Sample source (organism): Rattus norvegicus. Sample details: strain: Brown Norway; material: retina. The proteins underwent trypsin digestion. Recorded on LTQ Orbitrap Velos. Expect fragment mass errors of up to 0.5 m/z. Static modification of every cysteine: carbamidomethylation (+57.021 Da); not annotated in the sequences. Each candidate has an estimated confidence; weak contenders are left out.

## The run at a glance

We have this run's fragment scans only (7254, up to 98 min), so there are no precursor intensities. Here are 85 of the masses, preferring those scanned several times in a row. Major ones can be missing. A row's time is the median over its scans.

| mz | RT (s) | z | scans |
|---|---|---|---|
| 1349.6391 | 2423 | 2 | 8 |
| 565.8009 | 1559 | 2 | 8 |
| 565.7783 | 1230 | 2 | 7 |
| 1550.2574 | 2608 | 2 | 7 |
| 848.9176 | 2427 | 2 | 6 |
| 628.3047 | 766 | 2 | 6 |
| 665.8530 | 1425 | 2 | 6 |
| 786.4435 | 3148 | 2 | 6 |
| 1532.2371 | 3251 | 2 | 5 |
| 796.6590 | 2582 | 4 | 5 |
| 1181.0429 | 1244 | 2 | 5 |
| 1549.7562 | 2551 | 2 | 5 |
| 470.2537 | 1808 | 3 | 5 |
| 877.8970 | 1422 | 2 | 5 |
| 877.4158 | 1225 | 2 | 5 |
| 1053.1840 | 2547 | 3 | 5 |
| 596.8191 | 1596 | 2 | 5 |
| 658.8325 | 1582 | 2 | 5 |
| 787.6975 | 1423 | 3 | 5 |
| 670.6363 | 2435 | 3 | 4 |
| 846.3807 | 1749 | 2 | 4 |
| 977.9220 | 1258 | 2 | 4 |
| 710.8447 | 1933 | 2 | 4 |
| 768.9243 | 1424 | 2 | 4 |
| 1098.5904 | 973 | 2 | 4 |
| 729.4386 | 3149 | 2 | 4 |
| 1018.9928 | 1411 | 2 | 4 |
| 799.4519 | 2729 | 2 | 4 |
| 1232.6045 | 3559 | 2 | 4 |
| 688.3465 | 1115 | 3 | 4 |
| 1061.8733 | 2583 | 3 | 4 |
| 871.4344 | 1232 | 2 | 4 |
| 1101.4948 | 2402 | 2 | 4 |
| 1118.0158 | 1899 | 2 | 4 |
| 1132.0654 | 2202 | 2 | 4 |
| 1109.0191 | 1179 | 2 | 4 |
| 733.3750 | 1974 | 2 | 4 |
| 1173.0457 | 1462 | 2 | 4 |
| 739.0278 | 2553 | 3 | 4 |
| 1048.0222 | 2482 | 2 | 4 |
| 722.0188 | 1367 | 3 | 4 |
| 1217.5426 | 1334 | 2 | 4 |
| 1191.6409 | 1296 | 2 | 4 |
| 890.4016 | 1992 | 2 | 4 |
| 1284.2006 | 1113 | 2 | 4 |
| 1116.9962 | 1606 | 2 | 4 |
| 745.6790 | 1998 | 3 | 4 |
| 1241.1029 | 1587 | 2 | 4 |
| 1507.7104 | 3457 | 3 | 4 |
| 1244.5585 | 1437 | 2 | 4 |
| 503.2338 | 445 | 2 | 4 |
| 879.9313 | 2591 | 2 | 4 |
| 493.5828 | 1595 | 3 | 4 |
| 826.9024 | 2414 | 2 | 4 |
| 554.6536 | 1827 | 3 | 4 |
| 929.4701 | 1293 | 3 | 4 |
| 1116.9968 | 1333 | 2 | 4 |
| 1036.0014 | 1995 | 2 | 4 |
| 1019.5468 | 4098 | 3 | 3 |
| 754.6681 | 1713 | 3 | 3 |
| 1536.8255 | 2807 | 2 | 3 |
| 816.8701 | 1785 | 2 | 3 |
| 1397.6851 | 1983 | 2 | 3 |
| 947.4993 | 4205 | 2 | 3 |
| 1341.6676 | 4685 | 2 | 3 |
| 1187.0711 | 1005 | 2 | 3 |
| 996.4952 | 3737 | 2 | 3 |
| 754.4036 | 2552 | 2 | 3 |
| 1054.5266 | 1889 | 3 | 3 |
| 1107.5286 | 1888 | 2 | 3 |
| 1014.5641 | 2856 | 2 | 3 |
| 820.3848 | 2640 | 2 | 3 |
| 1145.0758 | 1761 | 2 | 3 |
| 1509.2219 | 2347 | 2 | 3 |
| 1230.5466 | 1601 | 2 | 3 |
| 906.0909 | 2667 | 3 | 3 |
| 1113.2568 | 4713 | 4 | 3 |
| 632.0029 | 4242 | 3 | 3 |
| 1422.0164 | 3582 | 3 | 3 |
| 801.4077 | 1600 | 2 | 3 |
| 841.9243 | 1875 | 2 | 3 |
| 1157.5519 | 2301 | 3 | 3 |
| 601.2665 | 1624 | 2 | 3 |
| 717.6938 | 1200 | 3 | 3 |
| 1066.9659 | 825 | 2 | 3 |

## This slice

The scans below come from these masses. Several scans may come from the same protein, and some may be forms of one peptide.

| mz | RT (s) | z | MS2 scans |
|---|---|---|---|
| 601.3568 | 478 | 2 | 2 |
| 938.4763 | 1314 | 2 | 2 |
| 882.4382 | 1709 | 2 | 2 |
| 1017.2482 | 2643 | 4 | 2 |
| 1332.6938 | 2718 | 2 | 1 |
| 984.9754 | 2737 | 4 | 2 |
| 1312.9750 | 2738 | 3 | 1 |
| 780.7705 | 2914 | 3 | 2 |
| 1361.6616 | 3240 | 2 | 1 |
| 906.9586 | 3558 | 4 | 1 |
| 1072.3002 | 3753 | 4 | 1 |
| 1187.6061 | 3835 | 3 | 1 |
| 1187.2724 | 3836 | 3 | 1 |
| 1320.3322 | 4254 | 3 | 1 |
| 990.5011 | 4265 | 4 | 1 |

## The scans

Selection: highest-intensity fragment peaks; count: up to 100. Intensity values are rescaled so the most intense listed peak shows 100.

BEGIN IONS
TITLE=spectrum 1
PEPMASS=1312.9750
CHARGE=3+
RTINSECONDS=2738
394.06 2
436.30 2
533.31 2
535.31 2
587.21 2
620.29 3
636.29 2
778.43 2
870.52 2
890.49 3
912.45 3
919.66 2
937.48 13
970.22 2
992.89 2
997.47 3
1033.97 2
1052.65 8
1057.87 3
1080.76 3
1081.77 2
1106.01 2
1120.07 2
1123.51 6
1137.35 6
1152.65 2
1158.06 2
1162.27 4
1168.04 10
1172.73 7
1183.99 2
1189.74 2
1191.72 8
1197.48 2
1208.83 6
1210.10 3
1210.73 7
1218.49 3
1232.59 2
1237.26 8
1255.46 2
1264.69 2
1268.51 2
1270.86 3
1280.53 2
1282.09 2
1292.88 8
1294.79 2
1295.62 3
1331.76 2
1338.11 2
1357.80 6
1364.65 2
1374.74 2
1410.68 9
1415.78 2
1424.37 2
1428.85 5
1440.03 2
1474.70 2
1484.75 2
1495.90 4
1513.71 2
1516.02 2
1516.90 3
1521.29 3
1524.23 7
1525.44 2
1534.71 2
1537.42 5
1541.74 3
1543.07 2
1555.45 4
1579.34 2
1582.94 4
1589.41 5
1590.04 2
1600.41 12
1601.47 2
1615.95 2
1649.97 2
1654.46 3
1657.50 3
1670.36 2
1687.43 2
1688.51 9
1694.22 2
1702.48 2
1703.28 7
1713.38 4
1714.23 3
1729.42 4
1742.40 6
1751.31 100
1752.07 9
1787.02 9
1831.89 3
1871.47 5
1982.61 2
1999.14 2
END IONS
Explained peaks: 620.29 y6; 1080.76 y10; 1208.83 y11; 1410.68 y13; 1541.74 y14; 1495.90 y26²⁺; 1524.23 y27²⁺; 1590.04 y28²⁺; 1654.46 y29²⁺; 1751.31 y31²⁺; 1168.04 y31³⁺; 436.30 b4; 890.49 b8; 1172.73 b11; 1191.72 y11-NH3 or y32³⁺; 1787.02 y32²⁺ or b32-H2O²⁺; 1081.77 y10 iso1
Candidate: VQHAPPEMGPQPCAEASWQFFMSDKPLHLSVSLSK, probability 90%

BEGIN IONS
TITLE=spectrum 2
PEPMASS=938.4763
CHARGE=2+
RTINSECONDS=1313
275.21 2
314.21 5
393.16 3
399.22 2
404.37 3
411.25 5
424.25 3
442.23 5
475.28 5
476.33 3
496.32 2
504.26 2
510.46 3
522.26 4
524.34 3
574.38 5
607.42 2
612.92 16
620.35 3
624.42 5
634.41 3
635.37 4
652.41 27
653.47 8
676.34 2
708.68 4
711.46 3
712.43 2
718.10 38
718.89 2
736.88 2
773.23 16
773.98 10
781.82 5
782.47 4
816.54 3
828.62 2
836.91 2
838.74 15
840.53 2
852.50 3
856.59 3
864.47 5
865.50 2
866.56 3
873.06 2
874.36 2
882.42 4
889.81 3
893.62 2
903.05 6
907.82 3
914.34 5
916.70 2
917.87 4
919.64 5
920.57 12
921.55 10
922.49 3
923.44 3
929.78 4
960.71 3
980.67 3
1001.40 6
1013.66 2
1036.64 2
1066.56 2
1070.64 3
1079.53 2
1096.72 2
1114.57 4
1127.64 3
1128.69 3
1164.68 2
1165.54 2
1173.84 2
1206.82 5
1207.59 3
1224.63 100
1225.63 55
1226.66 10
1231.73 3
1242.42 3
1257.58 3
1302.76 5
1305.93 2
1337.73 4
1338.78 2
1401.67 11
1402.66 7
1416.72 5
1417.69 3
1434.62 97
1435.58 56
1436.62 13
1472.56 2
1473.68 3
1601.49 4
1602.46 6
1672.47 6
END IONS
Explained peaks: 275.21 y3; 404.37 y4; 475.28 y5; 574.38 y6; 711.46 y7; 840.53 y8; 1070.64 y10; 1127.64 y11; 1224.63 y12; 612.92 y12²⁺; 1337.73 y13; 1434.62 y14; 718.10 y14²⁺; 838.74 y16²⁺; 903.05 y17²⁺; 314.21 b3; 442.23 b4; 652.41 b6; 1036.64 b10; 1302.76 b12; 1401.67 b13; 1416.72 y14-H2O; 424.25 b4-H2O; 522.26 b5-NH3; 634.41 b6-H2O; 635.37 b6-NH3; 624.42 a6; 653.47 b6 iso1; 1225.63 y12 iso1; 1338.78 y13 iso1; 1402.66 b13 iso1; 1435.58 y14 iso1
Candidate: AELQPLPGETEHVAEAGK, probability 99%

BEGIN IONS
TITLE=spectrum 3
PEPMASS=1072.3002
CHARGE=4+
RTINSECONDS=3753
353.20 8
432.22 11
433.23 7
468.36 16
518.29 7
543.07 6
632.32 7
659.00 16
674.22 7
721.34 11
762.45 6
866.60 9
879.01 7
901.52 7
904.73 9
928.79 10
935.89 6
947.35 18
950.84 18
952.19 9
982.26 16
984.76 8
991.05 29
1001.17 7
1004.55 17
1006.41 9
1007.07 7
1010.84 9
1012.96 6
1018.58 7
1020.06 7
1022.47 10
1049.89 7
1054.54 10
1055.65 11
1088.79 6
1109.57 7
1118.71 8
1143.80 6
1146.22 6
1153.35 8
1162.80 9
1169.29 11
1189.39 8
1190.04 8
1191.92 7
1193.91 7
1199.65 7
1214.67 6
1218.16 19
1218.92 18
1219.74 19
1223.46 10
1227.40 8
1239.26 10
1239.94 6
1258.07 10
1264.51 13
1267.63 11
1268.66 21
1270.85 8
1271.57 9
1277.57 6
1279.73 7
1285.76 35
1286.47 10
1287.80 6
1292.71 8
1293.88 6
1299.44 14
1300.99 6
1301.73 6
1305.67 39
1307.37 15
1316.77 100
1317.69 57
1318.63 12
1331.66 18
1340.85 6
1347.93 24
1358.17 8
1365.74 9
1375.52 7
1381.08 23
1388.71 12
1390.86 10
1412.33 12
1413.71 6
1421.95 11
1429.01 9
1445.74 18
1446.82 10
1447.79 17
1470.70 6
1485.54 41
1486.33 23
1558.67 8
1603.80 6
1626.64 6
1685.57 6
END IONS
Explained peaks: 432.22 y3; 632.32 y5; 1162.80 y9; 1219.74 y10; 1316.77 y11; 659.00 y11²⁺; 1445.74 y12; 1270.85 b12; 1199.65 b22²⁺; 1264.51 b23²⁺; 1485.54 b27²⁺; 1285.76 b35³⁺; 1365.74 b13-H2O; 1317.69 y11 iso1; 1446.82 y12 iso1
Candidate: QSLKELSLAGNELKDEGAQLLCESLLEPGCQLESLWVK selected as M+1, probability 85%

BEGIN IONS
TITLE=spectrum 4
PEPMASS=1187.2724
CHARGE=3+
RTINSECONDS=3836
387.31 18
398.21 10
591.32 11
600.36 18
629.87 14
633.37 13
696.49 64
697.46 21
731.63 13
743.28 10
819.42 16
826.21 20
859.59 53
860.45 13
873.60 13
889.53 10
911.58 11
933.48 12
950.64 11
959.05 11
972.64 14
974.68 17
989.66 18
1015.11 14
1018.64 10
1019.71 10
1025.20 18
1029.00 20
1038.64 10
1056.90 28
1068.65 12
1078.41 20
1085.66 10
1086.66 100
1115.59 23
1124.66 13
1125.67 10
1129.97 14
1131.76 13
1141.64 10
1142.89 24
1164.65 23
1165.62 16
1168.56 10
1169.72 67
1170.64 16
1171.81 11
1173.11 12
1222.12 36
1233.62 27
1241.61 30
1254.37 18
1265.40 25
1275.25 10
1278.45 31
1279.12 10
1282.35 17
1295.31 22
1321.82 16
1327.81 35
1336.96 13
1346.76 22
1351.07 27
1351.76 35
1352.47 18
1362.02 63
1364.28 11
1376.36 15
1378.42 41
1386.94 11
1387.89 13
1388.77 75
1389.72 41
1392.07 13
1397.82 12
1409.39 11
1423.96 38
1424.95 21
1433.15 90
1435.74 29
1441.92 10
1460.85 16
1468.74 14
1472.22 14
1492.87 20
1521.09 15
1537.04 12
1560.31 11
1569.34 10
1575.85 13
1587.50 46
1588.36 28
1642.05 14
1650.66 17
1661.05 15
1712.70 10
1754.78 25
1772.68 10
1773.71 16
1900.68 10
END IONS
Explained peaks: 387.31 y3; 696.49 y6; 859.59 y7; 972.64 y8; 1661.05 y13; 989.66 y16²⁺; 1086.66 y18²⁺; 1164.65 y19²⁺; 1222.12 y20²⁺; 1278.45 y21²⁺; 1327.81 y22²⁺; 1378.42 y23²⁺; 1435.74 y24²⁺; 1650.66 y28²⁺; 1388.77 b12; 950.64 b17²⁺; 1433.15 b24²⁺; 1587.50 b27²⁺; 1141.64 y9-NH3; 889.53 b8-NH3; 1468.74 b13-NH3; 1423.96 b24-H2O²⁺; 697.46 y6 iso1; 860.45 y7 iso1; 1389.72 b12 iso1
Candidate: FLDNSLDTVLNRPPGFLQVCDWLYPLVPDR, probability 99%

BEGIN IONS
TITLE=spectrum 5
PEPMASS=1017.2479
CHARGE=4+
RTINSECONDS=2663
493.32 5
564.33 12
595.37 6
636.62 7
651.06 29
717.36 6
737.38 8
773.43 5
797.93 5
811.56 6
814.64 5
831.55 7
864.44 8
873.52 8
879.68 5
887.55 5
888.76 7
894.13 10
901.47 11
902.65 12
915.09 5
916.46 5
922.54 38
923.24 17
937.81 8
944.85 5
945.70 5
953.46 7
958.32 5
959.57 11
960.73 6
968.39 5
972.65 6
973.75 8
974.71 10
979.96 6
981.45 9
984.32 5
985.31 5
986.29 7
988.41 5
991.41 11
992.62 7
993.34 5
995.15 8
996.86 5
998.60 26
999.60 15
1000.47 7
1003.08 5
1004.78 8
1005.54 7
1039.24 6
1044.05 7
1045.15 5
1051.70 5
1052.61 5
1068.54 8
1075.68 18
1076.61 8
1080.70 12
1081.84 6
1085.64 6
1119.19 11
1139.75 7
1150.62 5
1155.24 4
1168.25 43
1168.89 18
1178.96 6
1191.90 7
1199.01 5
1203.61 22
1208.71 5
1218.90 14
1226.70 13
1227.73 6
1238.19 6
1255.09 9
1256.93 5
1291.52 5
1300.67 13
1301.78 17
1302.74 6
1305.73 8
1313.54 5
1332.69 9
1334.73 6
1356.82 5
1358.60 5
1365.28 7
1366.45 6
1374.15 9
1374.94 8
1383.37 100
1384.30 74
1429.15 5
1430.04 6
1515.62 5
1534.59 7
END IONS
Explained peaks: 1080.70 y10; 1208.71 y11; 1119.19 y19²⁺; 1218.90 y21²⁺; 1255.09 y22²⁺; 1334.73 y23²⁺; 1383.37 y24²⁺; 922.54 y24³⁺; 1168.25 y31³⁺; 493.32 b4; 564.33 b5; 887.55 b8; 1300.67 b12; 651.06 b12²⁺; 1305.73 y12-H2O; 1374.15 y24-H2O²⁺; 1075.68 y18²⁺ or b10; 1081.84 y10 iso1
Candidate: KVQHAPPEMGPQPCAEASWQFFMSDKPLHLSVSLSK selected as M+1, probability 75%; KVQHAPPEMGPQPCAEASWQ(deam)FFMSDKPLHLSVSLSK, probability 10%
A deamidated peptide is hard to tell from a heavier isotope of the unmodified one.

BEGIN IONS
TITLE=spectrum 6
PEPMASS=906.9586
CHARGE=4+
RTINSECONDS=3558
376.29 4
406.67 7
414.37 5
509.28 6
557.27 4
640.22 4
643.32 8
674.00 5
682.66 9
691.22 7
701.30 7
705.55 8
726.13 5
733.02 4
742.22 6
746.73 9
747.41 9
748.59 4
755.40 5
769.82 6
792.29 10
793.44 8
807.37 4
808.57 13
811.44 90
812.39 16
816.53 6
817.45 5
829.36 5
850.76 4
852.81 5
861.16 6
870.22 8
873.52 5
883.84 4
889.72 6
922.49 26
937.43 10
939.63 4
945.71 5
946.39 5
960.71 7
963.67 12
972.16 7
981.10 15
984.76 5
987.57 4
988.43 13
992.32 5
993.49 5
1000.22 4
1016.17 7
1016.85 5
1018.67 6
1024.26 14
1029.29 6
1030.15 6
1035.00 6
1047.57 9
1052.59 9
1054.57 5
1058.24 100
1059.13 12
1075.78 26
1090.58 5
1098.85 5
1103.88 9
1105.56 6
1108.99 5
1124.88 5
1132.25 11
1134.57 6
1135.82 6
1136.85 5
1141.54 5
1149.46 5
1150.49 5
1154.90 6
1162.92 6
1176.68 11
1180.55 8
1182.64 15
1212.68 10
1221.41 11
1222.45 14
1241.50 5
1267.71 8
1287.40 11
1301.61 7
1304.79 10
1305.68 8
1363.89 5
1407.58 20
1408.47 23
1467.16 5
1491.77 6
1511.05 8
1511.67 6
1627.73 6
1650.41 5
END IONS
Explained peaks: 643.32 y6; 811.44 y8; 939.63 y9; 1052.59 y10; 870.22 y16²⁺; 1058.24 y19²⁺; 414.37 b4; 792.29 b7; 1149.46 b10; 1363.89 b12; 682.66 b12²⁺; 1221.41 b21²⁺; 1287.40 b22²⁺; 1407.58 b24²⁺; 1491.77 b26²⁺; 922.49 y9-NH3; 1212.68 b21-H2O²⁺; 812.39 y8 iso1
Candidate: KLGDNTYPFLLTFPDYLPCSVMLQPAPQDVGK, probability 90%

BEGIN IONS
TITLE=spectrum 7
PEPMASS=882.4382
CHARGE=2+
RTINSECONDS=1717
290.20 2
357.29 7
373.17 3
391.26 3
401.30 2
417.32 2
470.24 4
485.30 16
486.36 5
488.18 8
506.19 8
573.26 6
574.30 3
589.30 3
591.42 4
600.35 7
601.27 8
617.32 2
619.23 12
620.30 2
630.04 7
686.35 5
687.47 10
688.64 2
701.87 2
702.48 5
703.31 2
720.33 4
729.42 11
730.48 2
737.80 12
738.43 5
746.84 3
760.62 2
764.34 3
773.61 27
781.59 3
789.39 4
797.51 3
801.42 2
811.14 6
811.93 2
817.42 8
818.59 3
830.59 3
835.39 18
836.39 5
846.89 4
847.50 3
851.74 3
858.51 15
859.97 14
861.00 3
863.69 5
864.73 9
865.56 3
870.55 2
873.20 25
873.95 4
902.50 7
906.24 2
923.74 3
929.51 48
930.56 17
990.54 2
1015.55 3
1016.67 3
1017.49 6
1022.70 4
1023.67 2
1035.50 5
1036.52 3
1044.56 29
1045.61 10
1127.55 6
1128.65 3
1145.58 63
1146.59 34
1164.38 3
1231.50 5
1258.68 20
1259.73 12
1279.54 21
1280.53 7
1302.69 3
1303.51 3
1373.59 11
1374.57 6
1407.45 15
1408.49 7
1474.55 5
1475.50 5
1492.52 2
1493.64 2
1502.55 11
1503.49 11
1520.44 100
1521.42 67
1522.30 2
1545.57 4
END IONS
Explained peaks: 357.29 y3; 485.30 y4; 600.35 y5; 729.42 y6; 858.51 y7; 929.51 y8; 1044.56 y9; 1145.58 y10; 573.26 y10²⁺; 1258.68 y11; 1373.59 y12; 687.47 y12²⁺; 737.80 y13²⁺; 773.61 y14²⁺; 846.89 y15²⁺; 290.20 b3; 391.26 b4; 506.19 b5; 619.23 b6; 720.33 b7; 835.39 b8; 906.24 b9; 1035.50 b10; 1279.54 b12; 1127.55 y10-H2O; 373.17 b4-H2O; 488.18 b5-H2O; 601.27 b6-H2O; 817.42 b8-H2O; 1017.49 b10-H2O; 873.20 prec-H2O²⁺; 486.36 y4 iso1; 620.30 b6 iso1; 730.48 y6 iso1; 818.59 b8-H2O iso1; 836.39 b8 iso1; 930.56 y8 iso1; 1036.52 b10 iso1; 1045.61 y9 iso1; 1146.59 y10 iso1; 1259.73 y11 iso1; 1280.53 b12 iso1; 1374.57 y12 iso1
Candidate: AFATDITDAEEDKIPK, probability 99%

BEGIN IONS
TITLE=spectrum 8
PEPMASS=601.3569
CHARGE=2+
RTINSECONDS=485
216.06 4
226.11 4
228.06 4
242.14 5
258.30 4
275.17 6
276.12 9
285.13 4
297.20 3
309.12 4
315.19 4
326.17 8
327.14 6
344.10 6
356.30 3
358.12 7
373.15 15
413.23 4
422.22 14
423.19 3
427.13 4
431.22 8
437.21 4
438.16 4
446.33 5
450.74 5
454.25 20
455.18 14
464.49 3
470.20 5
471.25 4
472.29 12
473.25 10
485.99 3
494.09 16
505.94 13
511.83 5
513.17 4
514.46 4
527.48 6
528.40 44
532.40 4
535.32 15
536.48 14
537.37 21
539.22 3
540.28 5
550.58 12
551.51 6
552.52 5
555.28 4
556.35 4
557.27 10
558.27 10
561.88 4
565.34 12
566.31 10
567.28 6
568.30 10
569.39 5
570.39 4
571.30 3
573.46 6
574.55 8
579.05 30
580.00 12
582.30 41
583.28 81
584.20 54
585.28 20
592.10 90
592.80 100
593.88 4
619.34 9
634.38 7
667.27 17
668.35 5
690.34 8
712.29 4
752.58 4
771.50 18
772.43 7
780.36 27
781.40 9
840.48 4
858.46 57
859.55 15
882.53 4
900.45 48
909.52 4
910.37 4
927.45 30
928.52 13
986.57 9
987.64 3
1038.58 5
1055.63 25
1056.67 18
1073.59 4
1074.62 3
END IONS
Explained peaks: 275.17 y2; 422.22 y3; 535.32 y4; 634.38 y5; 771.50 y6; 858.46 y7; 986.57 y8; 216.06 b2; 344.10 b3; 431.22 b4; 568.30 b5; 667.27 b6; 780.36 b7; 927.45 b8; 1055.63 b9; 528.40 b9²⁺; 840.48 y7-H2O; 326.17 b3-H2O; 413.23 b4-H2O; 909.52 b8-H2O; 910.37 b8-NH3; 1038.58 b9-NH3; 540.28 a5; 592.10 prec-H2O²⁺; 423.19 y3 iso1; 569.39 b5 iso1; 668.35 b6 iso1; 772.43 y6 iso1; 781.40 b7 iso1; 859.55 y7 iso1; 928.52 b8 iso1; 987.64 y8 iso1; 1056.67 b9 iso1
Candidate: TNKSHVIFKK, probability 99%

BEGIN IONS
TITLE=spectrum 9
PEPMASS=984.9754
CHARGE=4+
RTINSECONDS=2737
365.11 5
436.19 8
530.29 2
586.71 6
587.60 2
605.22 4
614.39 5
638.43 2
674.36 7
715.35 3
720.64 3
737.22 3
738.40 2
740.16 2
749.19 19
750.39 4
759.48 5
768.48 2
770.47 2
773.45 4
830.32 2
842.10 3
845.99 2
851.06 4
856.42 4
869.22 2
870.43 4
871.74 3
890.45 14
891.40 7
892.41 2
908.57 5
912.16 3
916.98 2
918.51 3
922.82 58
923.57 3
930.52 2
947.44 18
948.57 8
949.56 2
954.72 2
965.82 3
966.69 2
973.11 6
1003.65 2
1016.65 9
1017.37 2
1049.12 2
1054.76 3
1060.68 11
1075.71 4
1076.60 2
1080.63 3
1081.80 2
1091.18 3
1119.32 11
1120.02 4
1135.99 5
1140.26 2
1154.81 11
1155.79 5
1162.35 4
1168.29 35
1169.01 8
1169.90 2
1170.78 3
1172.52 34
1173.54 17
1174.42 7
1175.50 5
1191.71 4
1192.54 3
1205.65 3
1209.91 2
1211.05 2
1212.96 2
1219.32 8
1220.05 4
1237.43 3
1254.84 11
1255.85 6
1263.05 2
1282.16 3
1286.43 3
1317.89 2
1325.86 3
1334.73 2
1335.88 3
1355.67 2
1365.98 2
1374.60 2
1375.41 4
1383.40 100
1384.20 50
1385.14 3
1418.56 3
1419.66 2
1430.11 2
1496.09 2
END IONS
The same neutral mass as scan 1, in a different charge state and at about the same time. The peaks in common include scan 1's b4, b8, b11, y10 and y31³⁺.
Explained peaks: 870.43 y8; 1080.63 y10; 1075.71 y18²⁺; 1119.32 y19²⁺; 1154.81 y20²⁺; 1254.84 y22²⁺; 1334.73 y23²⁺; 1383.40 y24²⁺; 922.82 y24³⁺; 1016.65 y27³⁺; 1168.29 y31³⁺; 365.11 b3; 436.19 b4; 759.48 b7; 890.45 b8; 947.44 b9; 1172.52 b11; 1169.01 b31³⁺; 891.40 b8 iso1; 948.57 b9 iso1; 1081.80 y10 iso1; 1173.54 b11 iso1
Candidate: VQHAPPEMGPQPCAEASWQFFMSDKPLHLSVSLSK, probability 99%

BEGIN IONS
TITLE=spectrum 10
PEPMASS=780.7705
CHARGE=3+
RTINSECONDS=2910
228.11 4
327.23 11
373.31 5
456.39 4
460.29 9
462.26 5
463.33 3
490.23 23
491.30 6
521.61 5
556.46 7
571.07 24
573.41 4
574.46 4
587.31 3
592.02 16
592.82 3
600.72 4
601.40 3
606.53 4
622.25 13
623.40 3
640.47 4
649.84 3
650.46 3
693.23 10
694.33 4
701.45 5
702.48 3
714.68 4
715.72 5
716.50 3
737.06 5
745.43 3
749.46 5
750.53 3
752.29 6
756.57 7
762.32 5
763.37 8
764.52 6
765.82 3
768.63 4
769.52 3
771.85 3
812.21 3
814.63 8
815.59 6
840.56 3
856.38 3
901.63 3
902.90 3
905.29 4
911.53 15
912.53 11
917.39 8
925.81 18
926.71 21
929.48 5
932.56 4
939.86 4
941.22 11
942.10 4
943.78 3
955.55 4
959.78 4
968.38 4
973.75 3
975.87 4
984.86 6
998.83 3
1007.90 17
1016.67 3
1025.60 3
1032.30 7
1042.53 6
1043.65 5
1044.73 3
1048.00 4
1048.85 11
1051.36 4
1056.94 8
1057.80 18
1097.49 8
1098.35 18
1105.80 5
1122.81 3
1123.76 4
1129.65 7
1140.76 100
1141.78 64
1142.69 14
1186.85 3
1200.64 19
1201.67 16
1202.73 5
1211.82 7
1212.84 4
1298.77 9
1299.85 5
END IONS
Explained peaks: 373.31 y3; 460.29 y4; 573.41 y5; 701.45 y6; 814.63 y7; 1140.76 y10; 571.07 y10²⁺; 1211.82 y11; 606.53 y11²⁺; 1298.77 y12; 925.81 y18²⁺; 1007.90 y19²⁺; 228.11 b2; 327.23 b3; 490.23 b4; 587.31 b5; 840.56 b8; 911.53 b9; 1042.53 b10; 1129.65 b11; 1200.64 b12; 941.22 b18²⁺; 1097.49 b21²⁺; 592.02 b12-H2O²⁺; 491.30 b4 iso1; 912.53 b9 iso1; 1141.78 y10 iso1; 1201.67 b12 iso1; 1212.84 y11 iso1; 1299.85 y12 iso1
Candidate: VQVYPPVGAMSAPTQLQLSLLK, probability 99%

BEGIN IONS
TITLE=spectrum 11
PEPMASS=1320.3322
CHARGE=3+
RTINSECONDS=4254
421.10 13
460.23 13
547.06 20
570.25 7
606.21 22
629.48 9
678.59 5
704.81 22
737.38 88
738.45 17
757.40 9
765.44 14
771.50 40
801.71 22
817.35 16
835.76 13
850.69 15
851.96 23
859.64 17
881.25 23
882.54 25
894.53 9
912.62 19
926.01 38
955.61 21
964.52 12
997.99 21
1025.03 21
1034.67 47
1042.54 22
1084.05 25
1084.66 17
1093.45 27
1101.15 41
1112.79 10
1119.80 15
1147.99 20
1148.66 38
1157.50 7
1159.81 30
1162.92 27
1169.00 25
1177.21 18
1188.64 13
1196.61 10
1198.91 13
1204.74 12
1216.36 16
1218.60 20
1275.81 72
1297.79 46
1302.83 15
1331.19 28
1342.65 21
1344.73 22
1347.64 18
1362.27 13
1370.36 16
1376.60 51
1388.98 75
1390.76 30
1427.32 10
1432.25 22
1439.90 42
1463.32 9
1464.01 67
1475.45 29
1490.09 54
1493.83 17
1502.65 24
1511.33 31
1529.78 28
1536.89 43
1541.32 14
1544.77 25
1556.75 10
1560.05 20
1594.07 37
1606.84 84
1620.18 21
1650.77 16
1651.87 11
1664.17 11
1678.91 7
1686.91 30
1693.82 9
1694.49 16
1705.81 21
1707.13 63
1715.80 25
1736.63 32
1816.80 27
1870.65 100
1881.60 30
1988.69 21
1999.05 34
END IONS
Explained peaks: 460.23 y4; 737.38 y6; 850.69 y7; 1034.67 y9; 1147.99 y10; 1218.60 y11; 1275.81 y12; 1388.98 y13; 1606.84 y15; 1705.81 y16; 1493.83 y26²⁺; 859.64 b7; 1344.73 b11; 1686.91 b14; 1177.21 b19²⁺; 1342.65 b22²⁺; 1463.32 b25²⁺; 1693.82 b29²⁺; 570.25 b5-H2O; 1084.66 b9-NH3; 1816.80 b15-NH3; 1362.27 b23-H2O²⁺; 1188.64 a10; 1544.77 a13; 738.45 y6 iso1
Candidate: LMDDLDRNKDQEVNFQEYVAFLGALALIYNEALK, probability 99%

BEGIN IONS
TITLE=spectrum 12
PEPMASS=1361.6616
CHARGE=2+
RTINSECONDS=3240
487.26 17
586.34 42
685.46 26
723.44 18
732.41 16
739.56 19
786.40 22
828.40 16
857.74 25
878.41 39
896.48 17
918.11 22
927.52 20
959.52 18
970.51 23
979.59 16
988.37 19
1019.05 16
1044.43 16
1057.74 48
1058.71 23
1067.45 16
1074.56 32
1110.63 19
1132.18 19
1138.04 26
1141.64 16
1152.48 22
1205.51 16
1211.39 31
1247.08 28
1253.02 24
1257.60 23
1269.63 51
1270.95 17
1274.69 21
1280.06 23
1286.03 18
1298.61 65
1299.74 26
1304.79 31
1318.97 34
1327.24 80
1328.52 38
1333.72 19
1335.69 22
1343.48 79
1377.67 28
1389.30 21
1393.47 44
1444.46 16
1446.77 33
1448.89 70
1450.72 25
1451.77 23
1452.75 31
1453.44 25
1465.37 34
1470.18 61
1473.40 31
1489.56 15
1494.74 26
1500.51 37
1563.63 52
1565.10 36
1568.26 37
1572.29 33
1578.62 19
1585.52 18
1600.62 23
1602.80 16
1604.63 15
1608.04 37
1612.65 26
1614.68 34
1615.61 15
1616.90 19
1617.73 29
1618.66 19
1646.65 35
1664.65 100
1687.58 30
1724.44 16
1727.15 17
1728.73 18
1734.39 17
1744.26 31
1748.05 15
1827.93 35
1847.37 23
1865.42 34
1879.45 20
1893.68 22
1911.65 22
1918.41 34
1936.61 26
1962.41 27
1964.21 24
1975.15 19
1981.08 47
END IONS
Explained peaks: 586.34 y5; 685.46 y6; 786.40 y7; 970.51 y9; 1057.74 y10; 1304.79 y12; 1448.89 y14; 1563.63 y15; 1664.65 y16; 959.52 b8; 1274.69 b11; 1578.62 b14; 1936.61 b18; 1343.48 b12-H2O; 1058.71 y10 iso1
Candidate: VLWLGDCDVTDSGCSSLATVLLANR, probability 99%

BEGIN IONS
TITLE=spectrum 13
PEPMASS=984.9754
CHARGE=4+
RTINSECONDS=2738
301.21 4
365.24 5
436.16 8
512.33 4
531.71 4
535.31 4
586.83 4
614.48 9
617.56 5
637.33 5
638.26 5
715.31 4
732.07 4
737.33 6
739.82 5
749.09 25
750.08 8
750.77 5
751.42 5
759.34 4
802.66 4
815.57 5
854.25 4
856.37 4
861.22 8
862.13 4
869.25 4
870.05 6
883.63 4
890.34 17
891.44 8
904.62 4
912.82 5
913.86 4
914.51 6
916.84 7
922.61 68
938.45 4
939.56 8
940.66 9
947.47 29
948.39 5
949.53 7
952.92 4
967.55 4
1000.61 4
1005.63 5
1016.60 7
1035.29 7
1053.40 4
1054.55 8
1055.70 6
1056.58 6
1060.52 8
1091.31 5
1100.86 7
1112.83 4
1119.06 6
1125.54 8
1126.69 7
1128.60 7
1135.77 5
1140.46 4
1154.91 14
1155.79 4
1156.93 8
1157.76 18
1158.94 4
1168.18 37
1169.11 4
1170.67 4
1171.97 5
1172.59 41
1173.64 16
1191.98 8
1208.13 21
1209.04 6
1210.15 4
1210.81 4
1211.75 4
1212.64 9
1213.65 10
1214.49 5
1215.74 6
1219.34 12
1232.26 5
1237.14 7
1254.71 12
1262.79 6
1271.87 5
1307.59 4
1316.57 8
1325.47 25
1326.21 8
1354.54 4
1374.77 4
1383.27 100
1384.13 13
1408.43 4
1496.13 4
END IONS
Same precursor as scan 9 and at about the same time. The peaks in common include scan 9's b9, b11, y19²⁺, y20²⁺, y22²⁺, y24²⁺, y24³⁺ and y31³⁺.
Explained peaks: 1119.06 y19²⁺; 1154.91 y20²⁺; 1219.34 y21²⁺; 1254.71 y22²⁺; 1383.27 y24²⁺; 922.61 y24³⁺; 1060.52 y28³⁺; 1168.18 y31³⁺; 365.24 b3; 436.16 b4; 759.34 b7; 890.34 b8; 947.47 b9; 1172.59 b11; 1307.59 b23²⁺; 1054.55 y28-H2O³⁺ or y28-NH3³⁺; 891.44 b8 iso1; 948.39 b9 iso1; 1173.64 b11 iso1
Candidate: VQHAPPEMGPQPCAEASWQFFMSDKPLHLSVSLSK, probability 98%

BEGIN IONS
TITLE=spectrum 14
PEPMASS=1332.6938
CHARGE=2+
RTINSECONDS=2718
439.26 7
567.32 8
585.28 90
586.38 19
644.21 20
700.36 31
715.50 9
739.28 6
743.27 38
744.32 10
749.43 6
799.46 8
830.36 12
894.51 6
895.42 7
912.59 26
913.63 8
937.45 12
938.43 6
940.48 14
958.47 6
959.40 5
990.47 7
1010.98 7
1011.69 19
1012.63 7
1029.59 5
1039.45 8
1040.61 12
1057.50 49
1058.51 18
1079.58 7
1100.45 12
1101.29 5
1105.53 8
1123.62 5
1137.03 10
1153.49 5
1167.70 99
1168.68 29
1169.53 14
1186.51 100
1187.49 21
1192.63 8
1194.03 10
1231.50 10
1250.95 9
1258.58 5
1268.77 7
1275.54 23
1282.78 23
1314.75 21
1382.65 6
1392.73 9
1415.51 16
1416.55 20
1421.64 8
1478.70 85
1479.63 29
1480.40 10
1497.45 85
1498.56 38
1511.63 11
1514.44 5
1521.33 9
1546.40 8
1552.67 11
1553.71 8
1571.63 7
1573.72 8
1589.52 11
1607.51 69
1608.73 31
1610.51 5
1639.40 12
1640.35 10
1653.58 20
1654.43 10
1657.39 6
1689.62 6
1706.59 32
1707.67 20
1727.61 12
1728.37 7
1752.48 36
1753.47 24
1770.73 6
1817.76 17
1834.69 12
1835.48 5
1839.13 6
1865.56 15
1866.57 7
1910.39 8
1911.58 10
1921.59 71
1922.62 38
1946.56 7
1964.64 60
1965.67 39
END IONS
Explained peaks: 585.28 y5; 700.36 y6; 799.46 y7; 912.59 y8; 1011.69 y9; 1167.70 y11; 1282.78 y12; 1478.70 y14; 1607.51 y15; 1706.59 y16; 1010.98 y19²⁺; 1079.58 y20²⁺; 1137.03 y21²⁺; 644.21 b5; 743.27 b6; 830.36 b7; 958.47 b8; 1057.50 b9; 1186.51 b10; 1382.65 b12; 1497.45 b13; 749.43 b13²⁺; 1653.58 b15; 1153.49 b21²⁺; 567.32 y5-H2O; 894.51 y8-H2O; 895.42 y8-NH3; 940.48 b8-H2O; 1039.45 b9-H2O; 1029.59 a9; 1040.61 b19²⁺ or b9-NH3; 586.38 y5 iso1; 744.32 b6 iso1; 913.63 y8 iso1; 1012.63 y9 iso1; 1058.51 b9 iso1; 1168.68 y11 iso1; 1187.49 b10 iso1; 1498.56 b13 iso1; 1654.43 b15 iso1; 1707.67 y16 iso1
Candidate: DYIDHVSQVEPVDGVVLVDPELVK, probability 99%

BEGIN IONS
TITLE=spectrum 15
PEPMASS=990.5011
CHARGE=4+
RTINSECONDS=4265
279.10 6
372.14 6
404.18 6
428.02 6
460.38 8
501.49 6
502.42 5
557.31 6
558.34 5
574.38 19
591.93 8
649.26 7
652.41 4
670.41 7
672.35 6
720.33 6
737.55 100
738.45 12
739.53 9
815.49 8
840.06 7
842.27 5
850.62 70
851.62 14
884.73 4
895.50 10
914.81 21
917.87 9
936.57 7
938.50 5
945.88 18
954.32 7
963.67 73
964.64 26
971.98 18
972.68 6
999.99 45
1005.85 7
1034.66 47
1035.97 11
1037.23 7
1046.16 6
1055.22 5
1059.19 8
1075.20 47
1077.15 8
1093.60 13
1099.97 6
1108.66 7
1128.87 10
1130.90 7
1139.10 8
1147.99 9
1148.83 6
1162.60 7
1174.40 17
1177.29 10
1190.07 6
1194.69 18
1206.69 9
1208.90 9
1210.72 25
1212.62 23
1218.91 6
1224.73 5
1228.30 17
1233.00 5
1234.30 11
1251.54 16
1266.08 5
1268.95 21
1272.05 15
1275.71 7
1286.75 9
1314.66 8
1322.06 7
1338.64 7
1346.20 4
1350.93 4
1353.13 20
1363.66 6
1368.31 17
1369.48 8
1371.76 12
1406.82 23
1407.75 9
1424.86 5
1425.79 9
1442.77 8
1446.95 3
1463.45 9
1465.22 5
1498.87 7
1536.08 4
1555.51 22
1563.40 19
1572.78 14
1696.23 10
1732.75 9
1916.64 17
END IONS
The same neutral mass as scan 11, at another charge and at about the same time. The peaks in common include scan 11's b19²⁺, b25²⁺, y4, y6, y7, y9, y11 and y12.
Explained peaks: 460.38 y4; 574.38 y5; 737.55 y6; 850.62 y7; 963.67 y8; 1034.66 y9; 1218.91 y11; 1275.71 y12; 1536.08 y14; 999.99 y18²⁺; 1572.78 b13; 917.87 b15²⁺; 1046.16 b17²⁺; 1177.29 b19²⁺; 1212.62 b20²⁺; 895.50 b22³⁺; 914.81 b23³⁺; 1406.82 b24²⁺; 1463.45 b25²⁺; 1498.87 b26²⁺; 1555.51 b27²⁺; 1075.20 b28³⁺; 1210.72 b31³⁺; 1234.30 b32³⁺; 1272.05 b33³⁺; 557.31 y5-NH3; 738.45 y6 iso1; 851.62 y7 iso1; 964.64 y8 iso1
Candidate: LMDDLDRNKDQEVNFQEYVAFLGALALIYNEALK, probability 99%

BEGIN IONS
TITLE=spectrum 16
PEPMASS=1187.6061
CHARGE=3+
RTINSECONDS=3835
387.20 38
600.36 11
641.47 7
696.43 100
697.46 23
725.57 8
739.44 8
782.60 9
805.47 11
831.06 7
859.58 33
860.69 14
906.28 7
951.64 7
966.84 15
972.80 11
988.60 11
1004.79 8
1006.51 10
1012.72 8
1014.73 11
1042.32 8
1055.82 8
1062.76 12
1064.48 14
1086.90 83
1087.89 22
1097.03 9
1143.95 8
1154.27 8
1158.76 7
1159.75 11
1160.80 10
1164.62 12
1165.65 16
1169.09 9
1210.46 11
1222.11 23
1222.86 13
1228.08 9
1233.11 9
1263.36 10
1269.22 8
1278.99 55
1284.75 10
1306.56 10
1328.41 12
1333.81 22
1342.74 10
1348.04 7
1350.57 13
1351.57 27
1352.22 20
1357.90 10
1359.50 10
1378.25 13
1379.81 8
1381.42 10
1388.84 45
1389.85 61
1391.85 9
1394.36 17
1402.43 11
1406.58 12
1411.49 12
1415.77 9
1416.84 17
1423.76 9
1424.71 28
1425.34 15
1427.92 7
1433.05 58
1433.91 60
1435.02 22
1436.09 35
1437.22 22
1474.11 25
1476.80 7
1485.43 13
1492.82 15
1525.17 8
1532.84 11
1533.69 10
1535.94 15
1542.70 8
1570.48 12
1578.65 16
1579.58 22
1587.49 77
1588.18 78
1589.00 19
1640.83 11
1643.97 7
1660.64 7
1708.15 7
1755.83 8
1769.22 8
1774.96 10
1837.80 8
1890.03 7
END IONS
Against scan 4, this peptide measures about 1.00 Da heavier. Recurring here: that scan's y3, y6, y7, y8, y18²⁺, y19²⁺, y20²⁺ and y24²⁺.
Explained peaks: 387.20 y3; 696.43 y6; 859.58 y7; 972.80 y8; 1158.76 y9; 1433.91 y11; 1532.84 y12; 831.06 y13²⁺; 1086.90 y18²⁺; 1164.62 y19²⁺; 1222.11 y20²⁺; 1278.99 y21²⁺; 1328.41 y22²⁺; 1436.09 y24²⁺; 1492.82 y25²⁺; 1062.76 y27³⁺; 805.47 b7; 906.28 b8; 1389.85 b12; 1640.83 b15; 1433.05 b24²⁺; 1588.18 b27²⁺; 1415.77 y11-H2O; 1416.84 y11-NH3; 1643.97 y13-NH3; 1755.83 y14-H2O; 988.60 b9-NH3; 1055.82 b19-H2O²⁺; 1342.74 b23-H2O²⁺; 697.46 y6 iso1; 860.69 y7 iso1; 1435.02 y11 iso1; 1533.69 y12 iso1
Candidate: FLDNSLDTVLN(deam)RPPGFLQVCDWLYPLVPDR, probability 90%

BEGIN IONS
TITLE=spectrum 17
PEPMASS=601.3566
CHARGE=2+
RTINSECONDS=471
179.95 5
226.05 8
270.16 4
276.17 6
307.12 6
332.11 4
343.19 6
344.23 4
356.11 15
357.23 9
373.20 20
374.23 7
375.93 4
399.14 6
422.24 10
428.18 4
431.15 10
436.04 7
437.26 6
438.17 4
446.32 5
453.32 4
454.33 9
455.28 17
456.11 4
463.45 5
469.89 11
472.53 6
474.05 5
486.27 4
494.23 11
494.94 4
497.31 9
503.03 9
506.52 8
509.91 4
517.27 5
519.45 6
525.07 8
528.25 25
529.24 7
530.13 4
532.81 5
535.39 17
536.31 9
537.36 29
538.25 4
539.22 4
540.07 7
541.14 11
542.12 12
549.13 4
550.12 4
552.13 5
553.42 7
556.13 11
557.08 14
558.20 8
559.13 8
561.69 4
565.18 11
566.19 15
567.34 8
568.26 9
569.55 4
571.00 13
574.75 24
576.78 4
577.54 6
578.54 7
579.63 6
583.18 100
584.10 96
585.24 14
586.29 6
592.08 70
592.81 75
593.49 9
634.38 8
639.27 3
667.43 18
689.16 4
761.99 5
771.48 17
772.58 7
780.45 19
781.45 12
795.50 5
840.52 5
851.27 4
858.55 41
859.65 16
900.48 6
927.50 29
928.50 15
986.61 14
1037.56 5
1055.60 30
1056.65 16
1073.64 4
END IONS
Same precursor as scan 8 and at about the same time. Shared peaks include scan 8's b8, b9, y3, y4, y5, y6, y7 and y8.
Explained peaks: 422.24 y3; 535.39 y4; 634.38 y5; 771.48 y6; 858.55 y7; 986.61 y8; 344.23 b3; 431.15 b4; 568.26 b5; 667.43 b6; 780.45 b7; 927.50 b8; 1055.60 b9; 840.52 y7-H2O; 1037.56 b9-H2O; 592.81 prec-H2O²⁺; 772.58 y6 iso1; 781.45 b7 iso1; 859.65 y7 iso1; 928.50 b8 iso1; 1056.65 b9 iso1
Candidate: TNKSHVIFKK, probability 99%

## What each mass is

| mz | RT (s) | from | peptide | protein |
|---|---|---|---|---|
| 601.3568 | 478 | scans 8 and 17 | TNKSHVIFKK | Sag |
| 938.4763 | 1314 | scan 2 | AELQPLPGETEHVAEAGK | Mgarp |
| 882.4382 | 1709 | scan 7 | AFATDITDAEEDKIPK | Sag |
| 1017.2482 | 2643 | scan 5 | KVQHAPPEMGPQPCAEASWQFFMSDKPLHLSVSLSK selected as M+1 (uncertain) | Sag |
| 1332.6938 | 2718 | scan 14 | DYIDHVSQVEPVDGVVLVDPELVK | Sag |
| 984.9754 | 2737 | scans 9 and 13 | VQHAPPEMGPQPCAEASWQFFMSDKPLHLSVSLSK | Sag |
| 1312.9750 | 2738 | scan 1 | VQHAPPEMGPQPCAEASWQFFMSDKPLHLSVSLSK | Sag |
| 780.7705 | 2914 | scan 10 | VQVYPPVGAMSAPTQLQLSLLK | Sag |
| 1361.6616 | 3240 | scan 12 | VLWLGDCDVTDSGCSSLATVLLANR | Rnh1 |
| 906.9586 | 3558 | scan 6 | KLGDNTYPFLLTFPDYLPCSVMLQPAPQDVGK | Sag |
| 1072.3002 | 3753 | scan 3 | QSLKELSLAGNELKDEGAQLLCESLLEPGCQLESLWVK selected as M+1 | Rnh1 |
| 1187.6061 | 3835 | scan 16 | FLDNSLDTVLN(deam)RPPGFLQVCDWLYPLVPDR | Spart |
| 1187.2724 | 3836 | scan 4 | FLDNSLDTVLNRPPGFLQVCDWLYPLVPDR | Spart |
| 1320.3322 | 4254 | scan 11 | LMDDLDRNKDQEVNFQEYVAFLGALALIYNEALK | S100a6 |
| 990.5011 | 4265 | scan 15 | LMDDLDRNKDQEVNFQEYVAFLGALALIYNEALK | S100a6 |

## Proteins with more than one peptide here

- Scans 1, 5, 6, 7, 8, 9, 10, 13, 14 and 17: 7 peptides of S-arrestin (Sag, P15887). These scans cover residues 7-16, 31-54, 89-142, 152-167 and 177-212 of its 403 residues.
- Scans 3 and 12: 2 peptides of Ribonuclease inhibitor (Rnh1, P29315). These scans cover residues 279-316 and 369-393 of its 456 residues.